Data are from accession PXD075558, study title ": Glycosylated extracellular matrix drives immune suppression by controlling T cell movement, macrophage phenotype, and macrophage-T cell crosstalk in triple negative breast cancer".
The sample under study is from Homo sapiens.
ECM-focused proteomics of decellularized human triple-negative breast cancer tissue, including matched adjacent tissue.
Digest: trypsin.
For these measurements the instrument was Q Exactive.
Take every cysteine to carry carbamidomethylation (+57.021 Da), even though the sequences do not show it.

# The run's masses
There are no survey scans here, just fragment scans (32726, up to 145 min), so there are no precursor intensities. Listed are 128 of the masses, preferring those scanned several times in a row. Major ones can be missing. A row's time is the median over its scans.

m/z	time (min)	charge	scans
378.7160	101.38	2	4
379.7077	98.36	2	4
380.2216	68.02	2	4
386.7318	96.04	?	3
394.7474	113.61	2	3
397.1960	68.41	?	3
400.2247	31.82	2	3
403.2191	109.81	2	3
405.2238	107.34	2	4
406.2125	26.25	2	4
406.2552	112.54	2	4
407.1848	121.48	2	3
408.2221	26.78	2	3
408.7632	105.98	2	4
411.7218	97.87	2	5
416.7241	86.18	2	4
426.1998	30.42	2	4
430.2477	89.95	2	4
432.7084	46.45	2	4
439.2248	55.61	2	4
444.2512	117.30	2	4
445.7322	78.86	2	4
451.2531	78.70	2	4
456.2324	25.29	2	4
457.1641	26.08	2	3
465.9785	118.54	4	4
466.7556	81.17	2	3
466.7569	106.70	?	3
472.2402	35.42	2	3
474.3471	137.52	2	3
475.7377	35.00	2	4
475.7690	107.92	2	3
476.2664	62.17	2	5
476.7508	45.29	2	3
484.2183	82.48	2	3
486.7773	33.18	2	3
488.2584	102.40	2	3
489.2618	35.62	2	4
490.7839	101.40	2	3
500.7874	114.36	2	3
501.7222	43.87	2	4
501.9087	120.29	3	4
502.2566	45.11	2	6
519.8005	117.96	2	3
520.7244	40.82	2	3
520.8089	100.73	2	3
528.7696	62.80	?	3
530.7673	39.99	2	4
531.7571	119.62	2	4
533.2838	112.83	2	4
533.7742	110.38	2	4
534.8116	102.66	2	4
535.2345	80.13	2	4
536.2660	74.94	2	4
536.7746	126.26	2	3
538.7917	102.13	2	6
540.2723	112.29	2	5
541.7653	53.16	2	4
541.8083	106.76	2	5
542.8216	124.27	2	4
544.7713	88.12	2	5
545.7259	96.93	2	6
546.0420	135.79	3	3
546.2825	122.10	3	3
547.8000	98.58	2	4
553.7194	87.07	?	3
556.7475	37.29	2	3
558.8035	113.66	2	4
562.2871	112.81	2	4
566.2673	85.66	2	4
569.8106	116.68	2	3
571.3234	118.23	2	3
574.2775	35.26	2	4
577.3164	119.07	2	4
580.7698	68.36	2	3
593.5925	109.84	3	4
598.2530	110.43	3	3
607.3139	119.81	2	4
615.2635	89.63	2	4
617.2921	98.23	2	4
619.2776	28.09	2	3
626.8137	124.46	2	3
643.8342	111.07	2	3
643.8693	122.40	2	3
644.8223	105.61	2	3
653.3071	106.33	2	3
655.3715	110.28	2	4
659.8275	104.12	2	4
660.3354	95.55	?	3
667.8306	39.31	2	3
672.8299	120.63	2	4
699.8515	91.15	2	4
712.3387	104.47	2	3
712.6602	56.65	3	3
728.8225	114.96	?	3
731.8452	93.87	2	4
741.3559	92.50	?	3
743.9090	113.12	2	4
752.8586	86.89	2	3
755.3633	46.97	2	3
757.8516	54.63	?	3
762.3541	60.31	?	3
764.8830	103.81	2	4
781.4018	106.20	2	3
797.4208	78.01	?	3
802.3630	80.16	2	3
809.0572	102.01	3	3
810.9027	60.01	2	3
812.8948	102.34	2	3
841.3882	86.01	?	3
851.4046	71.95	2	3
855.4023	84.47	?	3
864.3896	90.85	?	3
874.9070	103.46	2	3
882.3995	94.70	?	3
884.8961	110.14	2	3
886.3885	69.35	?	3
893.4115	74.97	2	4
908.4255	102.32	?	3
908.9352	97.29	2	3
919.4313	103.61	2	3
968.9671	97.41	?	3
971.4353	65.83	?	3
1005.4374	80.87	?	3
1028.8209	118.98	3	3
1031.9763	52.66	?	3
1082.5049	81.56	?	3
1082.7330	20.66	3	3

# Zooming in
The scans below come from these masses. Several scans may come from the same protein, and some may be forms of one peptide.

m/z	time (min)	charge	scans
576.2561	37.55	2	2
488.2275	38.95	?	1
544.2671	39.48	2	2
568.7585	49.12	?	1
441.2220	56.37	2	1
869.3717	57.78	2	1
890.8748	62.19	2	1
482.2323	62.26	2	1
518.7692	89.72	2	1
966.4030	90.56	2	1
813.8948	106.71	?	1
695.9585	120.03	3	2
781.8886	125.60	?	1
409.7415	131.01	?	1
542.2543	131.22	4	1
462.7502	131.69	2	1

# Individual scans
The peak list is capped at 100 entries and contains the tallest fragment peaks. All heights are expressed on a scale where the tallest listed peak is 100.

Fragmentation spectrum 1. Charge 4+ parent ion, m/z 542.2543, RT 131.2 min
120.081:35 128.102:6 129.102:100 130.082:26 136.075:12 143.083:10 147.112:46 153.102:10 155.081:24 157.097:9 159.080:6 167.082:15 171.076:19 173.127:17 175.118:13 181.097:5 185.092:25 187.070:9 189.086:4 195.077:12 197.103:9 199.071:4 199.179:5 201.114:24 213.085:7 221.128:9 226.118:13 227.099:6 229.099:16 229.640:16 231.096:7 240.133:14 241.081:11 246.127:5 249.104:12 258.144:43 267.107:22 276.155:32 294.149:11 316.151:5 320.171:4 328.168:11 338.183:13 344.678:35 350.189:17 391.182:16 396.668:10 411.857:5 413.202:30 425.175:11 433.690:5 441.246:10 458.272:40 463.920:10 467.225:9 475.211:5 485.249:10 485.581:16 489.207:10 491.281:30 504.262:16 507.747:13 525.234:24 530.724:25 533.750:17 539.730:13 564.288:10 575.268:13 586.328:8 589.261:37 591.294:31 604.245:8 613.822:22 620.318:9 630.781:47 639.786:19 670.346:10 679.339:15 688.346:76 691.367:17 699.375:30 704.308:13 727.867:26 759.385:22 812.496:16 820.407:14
Candidate: VTHETSAHEGQTEAPSIDEK, 99%
Fragment ions: [(147.112, "y1"), (276.155, "y2"), (391.182, "y3"), (504.262, "y4"), (591.294, "y5"), (688.346, "y6"), (344.678, "y6²⁺"), (759.385, "y7"), (338.183, "b3"), (467.225, "b4"), (525.234, "b10²⁺"), (589.261, "b11²⁺"), (639.786, "b12²⁺"), (704.308, "b13²⁺"), (129.102, "y1-H2O"), (258.144, "y2-H2O"), (670.346, "y6-H2O"), (320.171, "b3-H2O"), (630.781, "b12-H2O²⁺"), (173.127, "a2"), (316.151, "internal-SID"), (413.202, "internal-PSID"), (425.175, "internal-SAHE")]

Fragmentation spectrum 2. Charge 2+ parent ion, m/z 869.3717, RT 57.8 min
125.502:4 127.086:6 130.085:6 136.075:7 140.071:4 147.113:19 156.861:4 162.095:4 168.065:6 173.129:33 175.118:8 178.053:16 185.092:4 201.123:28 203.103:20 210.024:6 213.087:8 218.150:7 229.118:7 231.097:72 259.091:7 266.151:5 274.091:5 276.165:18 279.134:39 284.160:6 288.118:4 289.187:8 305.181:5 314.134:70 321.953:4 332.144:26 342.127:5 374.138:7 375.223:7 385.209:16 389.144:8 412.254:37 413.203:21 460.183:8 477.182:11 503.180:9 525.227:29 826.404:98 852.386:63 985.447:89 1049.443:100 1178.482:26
Candidate: TETVEEPM(ox)EEEEAAK, 99%
Fragment ions: [(147.113, "y1"), (218.150, "y2"), (289.187, "y3"), (1049.443, "y9"), (525.227, "y9²⁺"), (1178.482, "y10"), (231.097, "b2"), (332.144, "b3"), (130.085, "y1-NH3"), (201.123, "y2-NH3"), (985.447, "y9-CH4SO"), (213.087, "b2-H2O"), (314.134, "b3-H2O"), (413.203, "b4-H2O"), (203.103, "a2"), (229.118, "internal-VE"), (259.091, "internal-EE"), (374.138, "internal-EPM(ox)"), (503.180, "internal-EEPM(ox)")]

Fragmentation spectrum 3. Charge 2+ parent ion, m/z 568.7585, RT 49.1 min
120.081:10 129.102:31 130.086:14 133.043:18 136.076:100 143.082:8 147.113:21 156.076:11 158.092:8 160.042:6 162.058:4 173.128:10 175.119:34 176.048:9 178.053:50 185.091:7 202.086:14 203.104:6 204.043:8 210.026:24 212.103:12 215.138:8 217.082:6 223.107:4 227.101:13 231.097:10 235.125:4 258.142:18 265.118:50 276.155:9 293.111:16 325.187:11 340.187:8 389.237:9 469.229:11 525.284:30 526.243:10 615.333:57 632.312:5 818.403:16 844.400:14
Candidate: YENDPELEK, 99%
Fragment ions: [(147.113, "y1"), (276.155, "y2"), (389.237, "y3"), (615.333, "y5"), (844.400, "y7"), (293.111, "b2"), (129.102, "y1-H2O"), (130.086, "y1-NH3"), (258.142, "y2-H2O"), (265.118, "a2"), (227.101, "internal-PE"), (340.187, "internal-PEL"), (469.229, "internal-PELE"), (136.076, "imm. Y")]

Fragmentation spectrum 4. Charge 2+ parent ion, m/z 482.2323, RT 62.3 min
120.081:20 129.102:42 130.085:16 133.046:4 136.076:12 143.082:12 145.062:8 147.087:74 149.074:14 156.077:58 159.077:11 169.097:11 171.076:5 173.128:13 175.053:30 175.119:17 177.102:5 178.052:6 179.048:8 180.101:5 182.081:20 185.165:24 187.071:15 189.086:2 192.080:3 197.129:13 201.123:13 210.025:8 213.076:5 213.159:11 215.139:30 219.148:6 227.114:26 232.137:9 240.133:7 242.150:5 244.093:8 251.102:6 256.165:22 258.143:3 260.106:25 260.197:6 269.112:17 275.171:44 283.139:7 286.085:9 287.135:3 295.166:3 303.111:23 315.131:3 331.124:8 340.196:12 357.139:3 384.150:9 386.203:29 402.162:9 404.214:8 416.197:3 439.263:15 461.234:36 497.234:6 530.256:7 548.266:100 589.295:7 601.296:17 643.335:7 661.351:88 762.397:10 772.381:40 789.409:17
Candidate: (carb)-MQLSGEGAK, 90%
Fragment ions: [(275.171, "y3"), (404.214, "y4"), (461.234, "y5"), (548.266, "y6"), (661.351, "y7"), (789.409, "y8"), (175.053, "b1"), (303.111, "b2"), (416.197, "b3"), (129.102, "y1-H2O"), (130.085, "y1-NH3"), (201.123, "y2-NH3"), (258.143, "y3-NH3"), (386.203, "y4-H2O"), (530.256, "y6-H2O"), (643.335, "y7-H2O"), (772.381, "y8-NH3"), (286.085, "b2-NH3"), (145.062, "internal-SG"), (159.077, "internal-GE-CO"), (187.071, "internal-GE"), (242.150, "internal-QL"), (244.093, "internal-GEG"), (315.131, "internal-GEGA"), (331.124, "internal-SGEG")]

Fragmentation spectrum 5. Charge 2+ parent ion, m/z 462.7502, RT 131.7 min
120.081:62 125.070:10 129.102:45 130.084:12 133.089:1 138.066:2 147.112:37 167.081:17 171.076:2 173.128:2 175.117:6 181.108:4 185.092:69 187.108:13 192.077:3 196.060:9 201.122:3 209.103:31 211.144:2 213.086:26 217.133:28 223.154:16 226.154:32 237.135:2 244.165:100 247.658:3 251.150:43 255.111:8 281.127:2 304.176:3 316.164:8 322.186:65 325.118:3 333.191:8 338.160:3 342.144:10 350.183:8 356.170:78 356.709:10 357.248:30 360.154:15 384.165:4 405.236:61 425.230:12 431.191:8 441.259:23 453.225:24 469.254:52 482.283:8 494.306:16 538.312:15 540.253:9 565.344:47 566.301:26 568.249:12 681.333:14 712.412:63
Candidate: DPFAHLPK, 99%
Fragment ions: [(147.112, "y1"), (244.165, "y2"), (357.248, "y3"), (494.306, "y4"), (247.658, "y4²⁺"), (565.344, "y5"), (712.412, "y6"), (356.709, "y6²⁺"), (405.236, "y7²⁺"), (213.086, "b2"), (360.154, "b3"), (431.191, "b4"), (568.249, "b5"), (681.333, "b6"), (129.102, "y1-H2O"), (130.084, "y1-NH3"), (226.154, "y2-H2O"), (342.144, "b3-H2O"), (185.092, "a2"), (540.253, "a5"), (181.108, "internal-AH-CO"), (209.103, "internal-AH"), (211.144, "internal-LP"), (223.154, "internal-HL-CO"), (251.150, "internal-HL"), (316.164, "internal-PFA"), (322.186, "internal-AHL"), (356.170, "internal-FAH"), (453.225, "internal-PFAH"), (469.254, "internal-FAHL"), (120.081, "imm. F")]

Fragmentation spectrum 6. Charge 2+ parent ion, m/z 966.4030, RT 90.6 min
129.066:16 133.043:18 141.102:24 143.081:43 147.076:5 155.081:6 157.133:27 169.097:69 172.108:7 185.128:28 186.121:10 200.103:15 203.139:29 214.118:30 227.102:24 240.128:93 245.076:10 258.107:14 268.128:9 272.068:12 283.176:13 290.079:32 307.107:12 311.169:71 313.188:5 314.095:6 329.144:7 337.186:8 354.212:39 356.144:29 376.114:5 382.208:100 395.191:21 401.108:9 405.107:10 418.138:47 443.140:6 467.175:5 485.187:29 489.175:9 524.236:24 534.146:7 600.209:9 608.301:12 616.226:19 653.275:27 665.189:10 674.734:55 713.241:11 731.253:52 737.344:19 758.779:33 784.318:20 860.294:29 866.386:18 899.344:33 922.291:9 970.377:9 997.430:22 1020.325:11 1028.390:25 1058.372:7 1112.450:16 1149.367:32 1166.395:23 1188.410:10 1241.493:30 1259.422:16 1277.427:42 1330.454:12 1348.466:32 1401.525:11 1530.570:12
Candidate: AAAPAPEEEMDECEQALA, 99%
Fragment ions: [(203.139, "y2"), (143.081, "b2"), (214.118, "b3"), (311.169, "b4"), (382.208, "b5"), (608.301, "b7"), (737.344, "b8"), (866.386, "b9"), (997.430, "b10"), (1112.450, "b11"), (1241.493, "b12"), (1401.525, "b13"), (1530.570, "b14"), (185.128, "y2-H2O"), (186.121, "a3"), (283.176, "a4"), (354.212, "a5"), (313.188, "internal-QAL"), (329.144, "internal-EQA"), (337.186, "internal-APAP"), (356.144, "internal-PEE"), (376.114, "internal-EMD"), (395.191, "internal-PAPE"), (405.107, "internal-DEC"), (418.138, "internal-CEQ"), (485.187, "internal-PEEE"), (489.175, "internal-CEQA"), (524.236, "internal-PAPEE"), (534.146, "internal-DECE"), (616.226, "internal-PEEEM"), (653.275, "internal-PAPEEE"), (731.253, "internal-PEEEMD"), (133.043, "imm. C(cam)")]

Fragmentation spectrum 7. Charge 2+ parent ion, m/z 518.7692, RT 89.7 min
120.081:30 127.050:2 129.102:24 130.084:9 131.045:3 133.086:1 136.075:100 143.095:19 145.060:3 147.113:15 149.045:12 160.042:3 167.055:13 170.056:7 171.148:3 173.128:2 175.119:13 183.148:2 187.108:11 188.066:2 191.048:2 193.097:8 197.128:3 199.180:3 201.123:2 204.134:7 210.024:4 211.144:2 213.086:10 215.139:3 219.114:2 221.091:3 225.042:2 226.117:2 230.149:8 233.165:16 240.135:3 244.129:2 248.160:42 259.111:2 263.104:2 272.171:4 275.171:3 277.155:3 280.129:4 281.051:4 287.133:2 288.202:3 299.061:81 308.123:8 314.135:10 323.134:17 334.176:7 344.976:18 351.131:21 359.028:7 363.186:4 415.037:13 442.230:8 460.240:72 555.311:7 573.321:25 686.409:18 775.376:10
Candidate: (carb)-SGYLLPDTK, 90%
Fragment ions: [(147.113, "y1"), (248.160, "y2"), (363.186, "y3"), (460.240, "y4"), (573.321, "y5"), (686.409, "y6"), (131.045, "b1"), (188.066, "b2"), (351.131, "b3"), (129.102, "y1-H2O"), (130.084, "y1-NH3"), (230.149, "y2-H2O"), (442.230, "y4-H2O"), (555.311, "y5-H2O"), (170.056, "b2-H2O"), (323.134, "a3"), (183.148, "internal-LP-CO"), (193.097, "internal-GY-CO"), (211.144, "internal-LP"), (213.086, "internal-PD"), (221.091, "internal-GY"), (277.155, "internal-YL"), (314.135, "internal-PDT"), (334.176, "internal-GYL"), (136.075, "imm. Y")]

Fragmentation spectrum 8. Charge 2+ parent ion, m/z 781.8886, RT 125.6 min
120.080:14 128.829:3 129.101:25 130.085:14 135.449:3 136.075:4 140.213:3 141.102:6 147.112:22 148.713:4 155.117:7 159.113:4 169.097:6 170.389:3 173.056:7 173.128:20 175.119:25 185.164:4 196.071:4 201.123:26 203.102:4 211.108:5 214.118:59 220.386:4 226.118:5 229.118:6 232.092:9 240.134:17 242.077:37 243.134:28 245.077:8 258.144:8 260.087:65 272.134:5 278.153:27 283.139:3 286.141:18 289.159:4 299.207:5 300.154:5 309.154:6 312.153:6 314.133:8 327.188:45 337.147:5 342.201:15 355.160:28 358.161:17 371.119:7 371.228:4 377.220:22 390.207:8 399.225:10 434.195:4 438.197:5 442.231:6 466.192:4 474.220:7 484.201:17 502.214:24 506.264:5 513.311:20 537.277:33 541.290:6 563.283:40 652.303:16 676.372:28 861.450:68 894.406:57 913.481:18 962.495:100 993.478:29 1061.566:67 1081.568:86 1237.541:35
Candidate: DGSLEVTGQLGEVMK, 99%
Fragment ions: [(147.112, "y1"), (278.153, "y2"), (377.220, "y3"), (506.264, "y4"), (563.283, "y5"), (676.372, "y6"), (861.450, "y8"), (962.495, "y9"), (1061.566, "y10"), (173.056, "b2"), (260.087, "b3"), (502.214, "b5"), (129.101, "y1-H2O"), (130.085, "y1-NH3"), (242.077, "b3-H2O"), (355.160, "b4-H2O"), (484.201, "b5-H2O"), (232.092, "a3"), (474.220, "a5"), (173.128, "internal-SL-CO"), (201.123, "internal-SL"), (211.108, "internal-EV-H2O"), (229.118, "internal-EV"), (240.134, "internal-GSL-H2O"), (243.134, "internal-LE"), (258.144, "internal-GSL"), (286.141, "internal-GEV"), (300.154, "internal-LGE"), (342.201, "internal-LEV"), (399.225, "internal-LGEV")]

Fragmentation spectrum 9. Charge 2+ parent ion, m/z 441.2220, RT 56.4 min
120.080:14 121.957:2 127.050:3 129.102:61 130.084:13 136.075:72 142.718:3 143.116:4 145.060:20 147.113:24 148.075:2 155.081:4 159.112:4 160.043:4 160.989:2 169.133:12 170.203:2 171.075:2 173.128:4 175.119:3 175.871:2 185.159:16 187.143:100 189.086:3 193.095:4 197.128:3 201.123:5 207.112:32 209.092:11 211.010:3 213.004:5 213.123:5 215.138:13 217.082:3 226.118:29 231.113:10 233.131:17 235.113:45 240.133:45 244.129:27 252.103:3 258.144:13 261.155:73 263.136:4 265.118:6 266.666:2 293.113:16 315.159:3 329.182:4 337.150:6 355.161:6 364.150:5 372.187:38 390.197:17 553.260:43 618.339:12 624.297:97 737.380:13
Candidate: (carb)-TIAYENK, 90%
Fragment ions: [(147.113, "y1"), (261.155, "y2"), (390.197, "y3"), (553.260, "y4"), (624.297, "y5"), (737.380, "y6"), (145.060, "b1"), (258.144, "b2"), (329.182, "b3"), (129.102, "y1-H2O"), (130.084, "y1-NH3"), (244.129, "y2-NH3"), (372.187, "y3-H2O"), (240.133, "b2-H2O"), (265.118, "internal-YE-CO"), (293.113, "internal-YE"), (364.150, "internal-AYE"), (136.075, "imm. Y")]

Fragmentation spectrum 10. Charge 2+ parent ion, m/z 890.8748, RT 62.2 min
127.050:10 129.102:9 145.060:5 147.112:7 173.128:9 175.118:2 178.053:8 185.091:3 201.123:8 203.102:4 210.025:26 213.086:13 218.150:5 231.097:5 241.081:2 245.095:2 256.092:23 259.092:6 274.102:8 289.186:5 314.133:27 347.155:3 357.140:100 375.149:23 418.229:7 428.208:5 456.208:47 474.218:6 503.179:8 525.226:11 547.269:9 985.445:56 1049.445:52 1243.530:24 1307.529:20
Against scan 2, this peptide measures about 43.01 Da heavier. The peaks in common include that scan's y1, y2, y3, y9 and y9²⁺. Shifted by that mass: scan 2's b2 to 274.102, b3 to 375.149.
Candidate: (carb)-TETVEEPM(ox)EEEEAAK, 70% or (carb)-TETVEEP(ox)MEEEEAAK, 20%
The peaks do not settle the modification site.
Fragment ions for the first candidate: [(147.112, "y1"), (218.150, "y2"), (289.186, "y3"), (418.229, "y4"), (547.269, "y5"), (1049.445, "y9"), (525.226, "y9²⁺"), (1307.529, "y11"), (145.060, "b1"), (274.102, "b2"), (375.149, "b3"), (474.218, "b4"), (129.102, "y1-H2O"), (201.123, "y2-NH3"), (985.445, "y9-CH4SO"), (1243.530, "y11-CH4SO"), (256.092, "b2-H2O"), (357.140, "b3-H2O"), (456.208, "b4-H2O"), (347.155, "a3"), (203.102, "internal-ET-CO"), (213.086, "internal-ET-H2O"), (231.097, "internal-ET"), (241.081, "internal-EE-H2O"), (245.095, "internal-PM(ox)"), (259.092, "internal-EE"), (503.179, "internal-EEPM(ox)")]

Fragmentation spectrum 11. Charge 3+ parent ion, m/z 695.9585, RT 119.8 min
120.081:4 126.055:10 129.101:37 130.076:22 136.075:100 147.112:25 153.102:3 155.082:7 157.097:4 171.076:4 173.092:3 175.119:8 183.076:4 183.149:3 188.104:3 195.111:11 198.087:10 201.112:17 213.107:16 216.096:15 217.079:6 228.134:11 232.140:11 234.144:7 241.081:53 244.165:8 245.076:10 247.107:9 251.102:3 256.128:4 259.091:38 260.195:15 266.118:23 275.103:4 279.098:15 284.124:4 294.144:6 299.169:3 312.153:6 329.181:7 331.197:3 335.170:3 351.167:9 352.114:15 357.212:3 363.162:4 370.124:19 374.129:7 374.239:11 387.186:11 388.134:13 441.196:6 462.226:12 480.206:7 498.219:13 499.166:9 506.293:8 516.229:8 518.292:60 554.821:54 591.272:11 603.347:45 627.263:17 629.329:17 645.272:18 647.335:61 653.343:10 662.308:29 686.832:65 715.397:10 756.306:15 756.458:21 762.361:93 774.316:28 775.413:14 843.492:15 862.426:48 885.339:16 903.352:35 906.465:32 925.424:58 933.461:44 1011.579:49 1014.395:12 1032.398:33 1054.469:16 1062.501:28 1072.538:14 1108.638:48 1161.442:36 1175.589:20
Candidate: KEEEEEEEEYDEGSNLK, 98%
Fragment ions: [(147.112, "y1"), (260.195, "y2"), (374.239, "y3"), (518.292, "y5"), (647.335, "y6"), (762.361, "y7"), (925.424, "y8"), (1054.469, "y9"), (387.186, "b3"), (516.229, "b4"), (645.272, "b5"), (774.316, "b6"), (903.352, "b7"), (1032.398, "b8"), (1161.442, "b9"), (129.101, "y1-H2O"), (357.212, "y3-NH3"), (629.329, "y6-H2O"), (498.219, "b4-H2O"), (627.263, "b5-H2O"), (756.306, "b6-H2O"), (885.339, "b7-H2O"), (1014.395, "b8-H2O"), (370.124, "internal-EEE-H2O"), (388.134, "internal-EEE"), (136.075, "imm. Y")]

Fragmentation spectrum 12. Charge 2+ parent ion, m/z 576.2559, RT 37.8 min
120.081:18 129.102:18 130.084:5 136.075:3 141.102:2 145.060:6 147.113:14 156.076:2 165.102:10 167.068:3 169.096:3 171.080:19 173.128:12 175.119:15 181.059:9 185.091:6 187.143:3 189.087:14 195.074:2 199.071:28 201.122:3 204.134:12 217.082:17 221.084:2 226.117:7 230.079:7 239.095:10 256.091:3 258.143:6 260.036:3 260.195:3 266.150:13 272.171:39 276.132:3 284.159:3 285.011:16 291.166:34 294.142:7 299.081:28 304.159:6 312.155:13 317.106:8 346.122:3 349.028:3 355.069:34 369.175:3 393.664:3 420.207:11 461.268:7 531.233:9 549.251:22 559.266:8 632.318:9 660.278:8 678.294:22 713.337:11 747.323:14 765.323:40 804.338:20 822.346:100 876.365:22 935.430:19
Candidate: ESLGSEEESGK, 99%
Fragment ions: [(147.113, "y1"), (204.134, "y2"), (291.166, "y3"), (420.207, "y4"), (549.251, "y5"), (678.294, "y6"), (765.323, "y7"), (822.346, "y8"), (935.430, "y9"), (217.082, "b2"), (129.102, "y1-H2O"), (660.278, "y6-H2O"), (804.338, "y8-H2O"), (199.071, "b2-H2O"), (312.155, "b3-H2O"), (369.175, "b4-H2O"), (189.087, "a2"), (145.060, "internal-GS"), (173.128, "internal-SL-CO"), (201.122, "internal-SL"), (258.143, "internal-SLG"), (346.122, "internal-SEE")]

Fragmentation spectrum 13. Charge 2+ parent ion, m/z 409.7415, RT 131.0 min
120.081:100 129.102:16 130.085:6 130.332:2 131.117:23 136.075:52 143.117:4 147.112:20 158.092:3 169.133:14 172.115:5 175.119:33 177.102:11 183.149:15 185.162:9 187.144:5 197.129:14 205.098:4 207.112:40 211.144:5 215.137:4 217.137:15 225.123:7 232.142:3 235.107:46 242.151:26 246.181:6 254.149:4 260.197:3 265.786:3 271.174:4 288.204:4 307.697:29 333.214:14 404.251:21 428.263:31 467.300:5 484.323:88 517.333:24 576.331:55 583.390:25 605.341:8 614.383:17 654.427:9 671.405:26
Candidate: FGPALSVK, 60% or FGPLASVK, 30%
Another sequence also explains some of the peaks.
Fragment ions for the first candidate: [(147.112, "y1"), (246.181, "y2"), (333.214, "y3"), (517.333, "y5"), (614.383, "y6"), (307.697, "y6²⁺"), (671.405, "y7"), (205.098, "b2"), (129.102, "y1-H2O"), (130.085, "y1-NH3"), (215.137, "y4-NH3²⁺"), (177.102, "a2"), (120.081, "imm. F")]

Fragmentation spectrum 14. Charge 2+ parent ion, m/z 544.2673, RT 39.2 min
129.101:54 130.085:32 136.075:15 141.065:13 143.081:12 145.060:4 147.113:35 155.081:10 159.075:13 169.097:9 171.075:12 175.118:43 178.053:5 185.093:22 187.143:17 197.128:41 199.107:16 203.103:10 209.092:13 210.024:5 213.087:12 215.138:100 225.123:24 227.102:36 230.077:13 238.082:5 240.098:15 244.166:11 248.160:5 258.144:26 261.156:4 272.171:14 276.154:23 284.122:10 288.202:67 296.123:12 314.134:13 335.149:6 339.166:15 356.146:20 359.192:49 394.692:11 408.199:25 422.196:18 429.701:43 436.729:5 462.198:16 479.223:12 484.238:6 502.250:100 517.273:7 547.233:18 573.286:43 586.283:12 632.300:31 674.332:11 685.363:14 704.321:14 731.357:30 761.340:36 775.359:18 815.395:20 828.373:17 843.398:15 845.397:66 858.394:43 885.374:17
Candidate: ELNGTAPEEK, 99%
Fragment ions: [(147.113, "y1"), (276.154, "y2"), (502.250, "y4"), (573.286, "y5"), (674.332, "y6"), (731.357, "y7"), (845.397, "y8"), (586.283, "b6"), (129.101, "y1-H2O"), (130.085, "y1-NH3"), (258.144, "y2-H2O"), (484.238, "y4-H2O"), (828.373, "y8-NH3"), (225.123, "b2-H2O"), (339.166, "b3-H2O"), (215.138, "a2"), (356.146, "internal-PEE")]

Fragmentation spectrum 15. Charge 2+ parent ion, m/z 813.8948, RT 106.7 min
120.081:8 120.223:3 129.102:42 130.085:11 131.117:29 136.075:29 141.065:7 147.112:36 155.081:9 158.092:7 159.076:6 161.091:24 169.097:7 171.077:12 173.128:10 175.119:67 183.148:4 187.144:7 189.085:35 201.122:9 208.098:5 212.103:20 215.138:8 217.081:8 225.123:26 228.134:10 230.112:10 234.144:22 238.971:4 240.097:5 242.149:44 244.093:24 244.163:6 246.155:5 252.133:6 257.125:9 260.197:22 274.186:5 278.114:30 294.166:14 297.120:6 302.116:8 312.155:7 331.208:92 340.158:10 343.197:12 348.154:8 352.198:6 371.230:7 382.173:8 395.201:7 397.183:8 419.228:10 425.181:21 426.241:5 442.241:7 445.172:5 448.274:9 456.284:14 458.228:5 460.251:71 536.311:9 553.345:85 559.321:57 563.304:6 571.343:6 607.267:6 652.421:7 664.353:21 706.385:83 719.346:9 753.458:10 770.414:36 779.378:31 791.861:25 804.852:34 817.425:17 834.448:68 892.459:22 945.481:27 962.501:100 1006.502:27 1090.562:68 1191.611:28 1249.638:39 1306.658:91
Candidate: LQDTYNLDTDTISK, 99%
Fragment ions: [(147.112, "y1"), (234.144, "y2"), (448.274, "y4"), (563.304, "y5"), (664.353, "y6"), (779.378, "y7"), (892.459, "y8"), (1006.502, "y9"), (242.149, "b2"), (458.228, "b4"), (129.102, "y1-H2O"), (130.085, "y1-NH3"), (225.123, "b2-NH3"), (136.075, "imm. Y")]

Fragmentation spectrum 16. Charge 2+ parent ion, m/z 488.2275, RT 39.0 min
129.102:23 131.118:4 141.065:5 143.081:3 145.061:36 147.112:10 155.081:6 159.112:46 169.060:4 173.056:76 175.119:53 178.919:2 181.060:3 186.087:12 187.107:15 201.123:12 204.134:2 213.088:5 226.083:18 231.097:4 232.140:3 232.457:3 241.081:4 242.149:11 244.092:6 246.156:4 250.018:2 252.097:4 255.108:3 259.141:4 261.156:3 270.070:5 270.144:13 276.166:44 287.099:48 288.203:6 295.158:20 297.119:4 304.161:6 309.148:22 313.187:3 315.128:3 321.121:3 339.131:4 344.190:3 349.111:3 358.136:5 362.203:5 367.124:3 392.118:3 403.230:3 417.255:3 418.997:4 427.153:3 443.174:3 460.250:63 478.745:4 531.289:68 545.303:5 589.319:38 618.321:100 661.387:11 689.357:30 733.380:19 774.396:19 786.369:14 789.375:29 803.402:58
Candidate: GDQGEKGER, 90%
Fragment ions: [(175.119, "y1"), (304.161, "y2"), (618.321, "y5"), (803.402, "y7"), (173.056, "b2"), (358.136, "b4"), (786.369, "y7-NH3"), (145.061, "a2"), (297.119, "internal-QGE-H2O"), (315.128, "internal-QGE")]

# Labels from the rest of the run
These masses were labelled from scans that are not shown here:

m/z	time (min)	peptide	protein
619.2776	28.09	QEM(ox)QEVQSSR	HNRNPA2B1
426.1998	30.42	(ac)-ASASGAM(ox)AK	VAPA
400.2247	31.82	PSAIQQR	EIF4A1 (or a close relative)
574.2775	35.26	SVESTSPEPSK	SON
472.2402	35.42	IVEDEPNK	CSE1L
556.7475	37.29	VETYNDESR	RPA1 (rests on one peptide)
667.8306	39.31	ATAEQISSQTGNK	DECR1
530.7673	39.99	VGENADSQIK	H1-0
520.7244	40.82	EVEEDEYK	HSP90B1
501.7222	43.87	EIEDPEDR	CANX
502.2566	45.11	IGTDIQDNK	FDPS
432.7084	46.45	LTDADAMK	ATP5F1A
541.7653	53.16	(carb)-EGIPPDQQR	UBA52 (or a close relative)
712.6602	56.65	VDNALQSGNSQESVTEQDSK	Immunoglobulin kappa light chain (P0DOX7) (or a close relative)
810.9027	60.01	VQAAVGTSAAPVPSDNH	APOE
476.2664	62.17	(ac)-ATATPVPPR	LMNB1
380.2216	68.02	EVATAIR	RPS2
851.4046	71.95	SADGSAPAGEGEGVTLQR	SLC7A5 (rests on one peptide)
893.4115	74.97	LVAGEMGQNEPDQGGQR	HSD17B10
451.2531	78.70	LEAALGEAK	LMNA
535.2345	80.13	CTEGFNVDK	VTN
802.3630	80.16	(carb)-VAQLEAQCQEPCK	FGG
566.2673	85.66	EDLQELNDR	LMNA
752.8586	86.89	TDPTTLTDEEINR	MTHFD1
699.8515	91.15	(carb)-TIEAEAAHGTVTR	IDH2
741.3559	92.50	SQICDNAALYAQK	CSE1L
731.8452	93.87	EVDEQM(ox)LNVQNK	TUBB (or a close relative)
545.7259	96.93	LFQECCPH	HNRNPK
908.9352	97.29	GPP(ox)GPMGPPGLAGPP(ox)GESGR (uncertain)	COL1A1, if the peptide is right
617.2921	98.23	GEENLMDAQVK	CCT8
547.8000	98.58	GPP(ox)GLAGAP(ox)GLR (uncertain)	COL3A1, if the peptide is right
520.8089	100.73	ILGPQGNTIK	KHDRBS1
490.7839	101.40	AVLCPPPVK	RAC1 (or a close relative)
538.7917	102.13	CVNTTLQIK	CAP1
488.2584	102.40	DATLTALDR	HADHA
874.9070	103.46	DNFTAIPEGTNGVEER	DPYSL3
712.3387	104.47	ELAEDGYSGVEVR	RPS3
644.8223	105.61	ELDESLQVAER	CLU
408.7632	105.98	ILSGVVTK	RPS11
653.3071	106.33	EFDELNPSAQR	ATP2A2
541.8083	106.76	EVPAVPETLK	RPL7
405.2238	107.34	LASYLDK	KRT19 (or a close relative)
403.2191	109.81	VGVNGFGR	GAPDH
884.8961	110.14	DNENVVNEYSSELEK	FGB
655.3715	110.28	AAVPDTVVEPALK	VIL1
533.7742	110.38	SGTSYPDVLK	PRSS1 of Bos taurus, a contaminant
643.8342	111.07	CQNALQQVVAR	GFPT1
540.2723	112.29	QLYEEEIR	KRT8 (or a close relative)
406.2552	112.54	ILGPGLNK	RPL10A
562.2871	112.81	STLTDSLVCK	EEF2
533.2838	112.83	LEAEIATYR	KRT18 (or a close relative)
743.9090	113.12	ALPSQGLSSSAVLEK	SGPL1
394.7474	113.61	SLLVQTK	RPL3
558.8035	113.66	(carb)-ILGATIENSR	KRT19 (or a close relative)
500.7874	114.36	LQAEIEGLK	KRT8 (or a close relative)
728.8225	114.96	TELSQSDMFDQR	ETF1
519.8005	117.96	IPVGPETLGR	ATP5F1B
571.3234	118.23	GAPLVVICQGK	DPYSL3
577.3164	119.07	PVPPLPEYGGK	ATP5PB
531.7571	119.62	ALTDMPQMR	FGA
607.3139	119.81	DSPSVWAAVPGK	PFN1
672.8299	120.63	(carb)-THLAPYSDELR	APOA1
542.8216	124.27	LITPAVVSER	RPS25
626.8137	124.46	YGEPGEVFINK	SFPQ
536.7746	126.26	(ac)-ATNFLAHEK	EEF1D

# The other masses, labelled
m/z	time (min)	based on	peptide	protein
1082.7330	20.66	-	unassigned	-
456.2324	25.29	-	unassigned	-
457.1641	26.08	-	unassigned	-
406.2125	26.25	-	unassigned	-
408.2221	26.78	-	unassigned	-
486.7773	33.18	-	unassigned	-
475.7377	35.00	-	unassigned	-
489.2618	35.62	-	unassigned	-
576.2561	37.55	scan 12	ESLGSEEESGK	SUPT16H
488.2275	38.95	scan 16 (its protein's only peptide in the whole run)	GDQGEKGER	COL7A1 (rests on one peptide)
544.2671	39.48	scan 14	ELNGTAPEEK	PLAA
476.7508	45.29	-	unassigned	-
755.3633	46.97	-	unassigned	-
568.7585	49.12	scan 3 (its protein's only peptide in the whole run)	YENDPELEK	ADI1 (rests on one peptide)
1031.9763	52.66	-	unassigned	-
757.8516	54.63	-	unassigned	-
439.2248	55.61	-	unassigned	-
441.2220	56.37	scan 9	(carb)-TIAYENK	LGALS3BP
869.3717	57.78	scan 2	TETVEEPM(ox)EEEEAAK	HSP90B1
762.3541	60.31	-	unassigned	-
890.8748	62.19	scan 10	(carb)-TETVEEPM(ox)EEEEAAK (site uncertain)	HSP90B1
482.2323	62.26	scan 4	(carb)-MQLSGEGAK	SLC25A11
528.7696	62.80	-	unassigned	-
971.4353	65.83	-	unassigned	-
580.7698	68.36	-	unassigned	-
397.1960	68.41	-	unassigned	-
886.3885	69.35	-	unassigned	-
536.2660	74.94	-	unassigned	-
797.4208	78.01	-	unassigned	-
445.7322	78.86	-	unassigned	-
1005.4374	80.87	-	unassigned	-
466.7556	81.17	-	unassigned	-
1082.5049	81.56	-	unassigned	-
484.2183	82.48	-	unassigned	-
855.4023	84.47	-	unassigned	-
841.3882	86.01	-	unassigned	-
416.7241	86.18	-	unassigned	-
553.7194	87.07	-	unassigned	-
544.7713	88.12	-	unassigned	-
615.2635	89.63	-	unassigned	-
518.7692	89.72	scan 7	(carb)-SGYLLPDTK	HSP90B1
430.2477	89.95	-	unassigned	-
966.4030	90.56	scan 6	AAAPAPEEEMDECEQALA	EEF1G
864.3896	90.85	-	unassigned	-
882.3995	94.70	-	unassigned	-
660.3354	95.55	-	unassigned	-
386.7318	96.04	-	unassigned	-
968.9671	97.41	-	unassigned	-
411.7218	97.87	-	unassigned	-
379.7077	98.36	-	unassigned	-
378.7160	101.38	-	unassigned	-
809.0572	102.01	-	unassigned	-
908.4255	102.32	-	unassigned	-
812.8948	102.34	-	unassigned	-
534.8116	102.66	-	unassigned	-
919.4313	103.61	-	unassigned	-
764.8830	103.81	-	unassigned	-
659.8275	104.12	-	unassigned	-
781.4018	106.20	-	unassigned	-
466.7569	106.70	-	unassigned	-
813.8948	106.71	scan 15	LQDTYNLDTDTISK	P4HA1
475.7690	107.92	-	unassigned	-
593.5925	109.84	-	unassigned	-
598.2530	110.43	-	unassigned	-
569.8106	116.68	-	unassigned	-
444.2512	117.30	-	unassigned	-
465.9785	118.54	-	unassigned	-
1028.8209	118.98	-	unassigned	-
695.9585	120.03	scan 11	KEEEEEEEEYDEGSNLK	MLEC
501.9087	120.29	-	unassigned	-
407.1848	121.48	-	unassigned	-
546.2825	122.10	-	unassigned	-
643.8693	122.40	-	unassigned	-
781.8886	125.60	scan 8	DGSLEVTGQLGEVMK	LONP1
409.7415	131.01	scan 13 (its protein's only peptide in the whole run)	FGPALSVK (uncertain)	PABPC1 (or a close relative), if the peptide is right (rests on one peptide)
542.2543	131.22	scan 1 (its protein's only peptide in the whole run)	VTHETSAHEGQTEAPSIDEK	UCHL3 (rests on one peptide)
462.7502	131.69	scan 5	DPFAHLPK	EEF1G
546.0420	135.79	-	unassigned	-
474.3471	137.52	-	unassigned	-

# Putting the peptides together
- Scans 2, 7 and 10: 2 peptides of Endoplasmin (HSP90B1, P14625). These scans cover residues 286-300 and 725-733 of its 803 residues.
- Scans 5 and 6: 2 peptides of Elongation factor 1-gamma (EEF1G, P26641). These scans cover residues 254-271 and 278-285 of its 437 residues.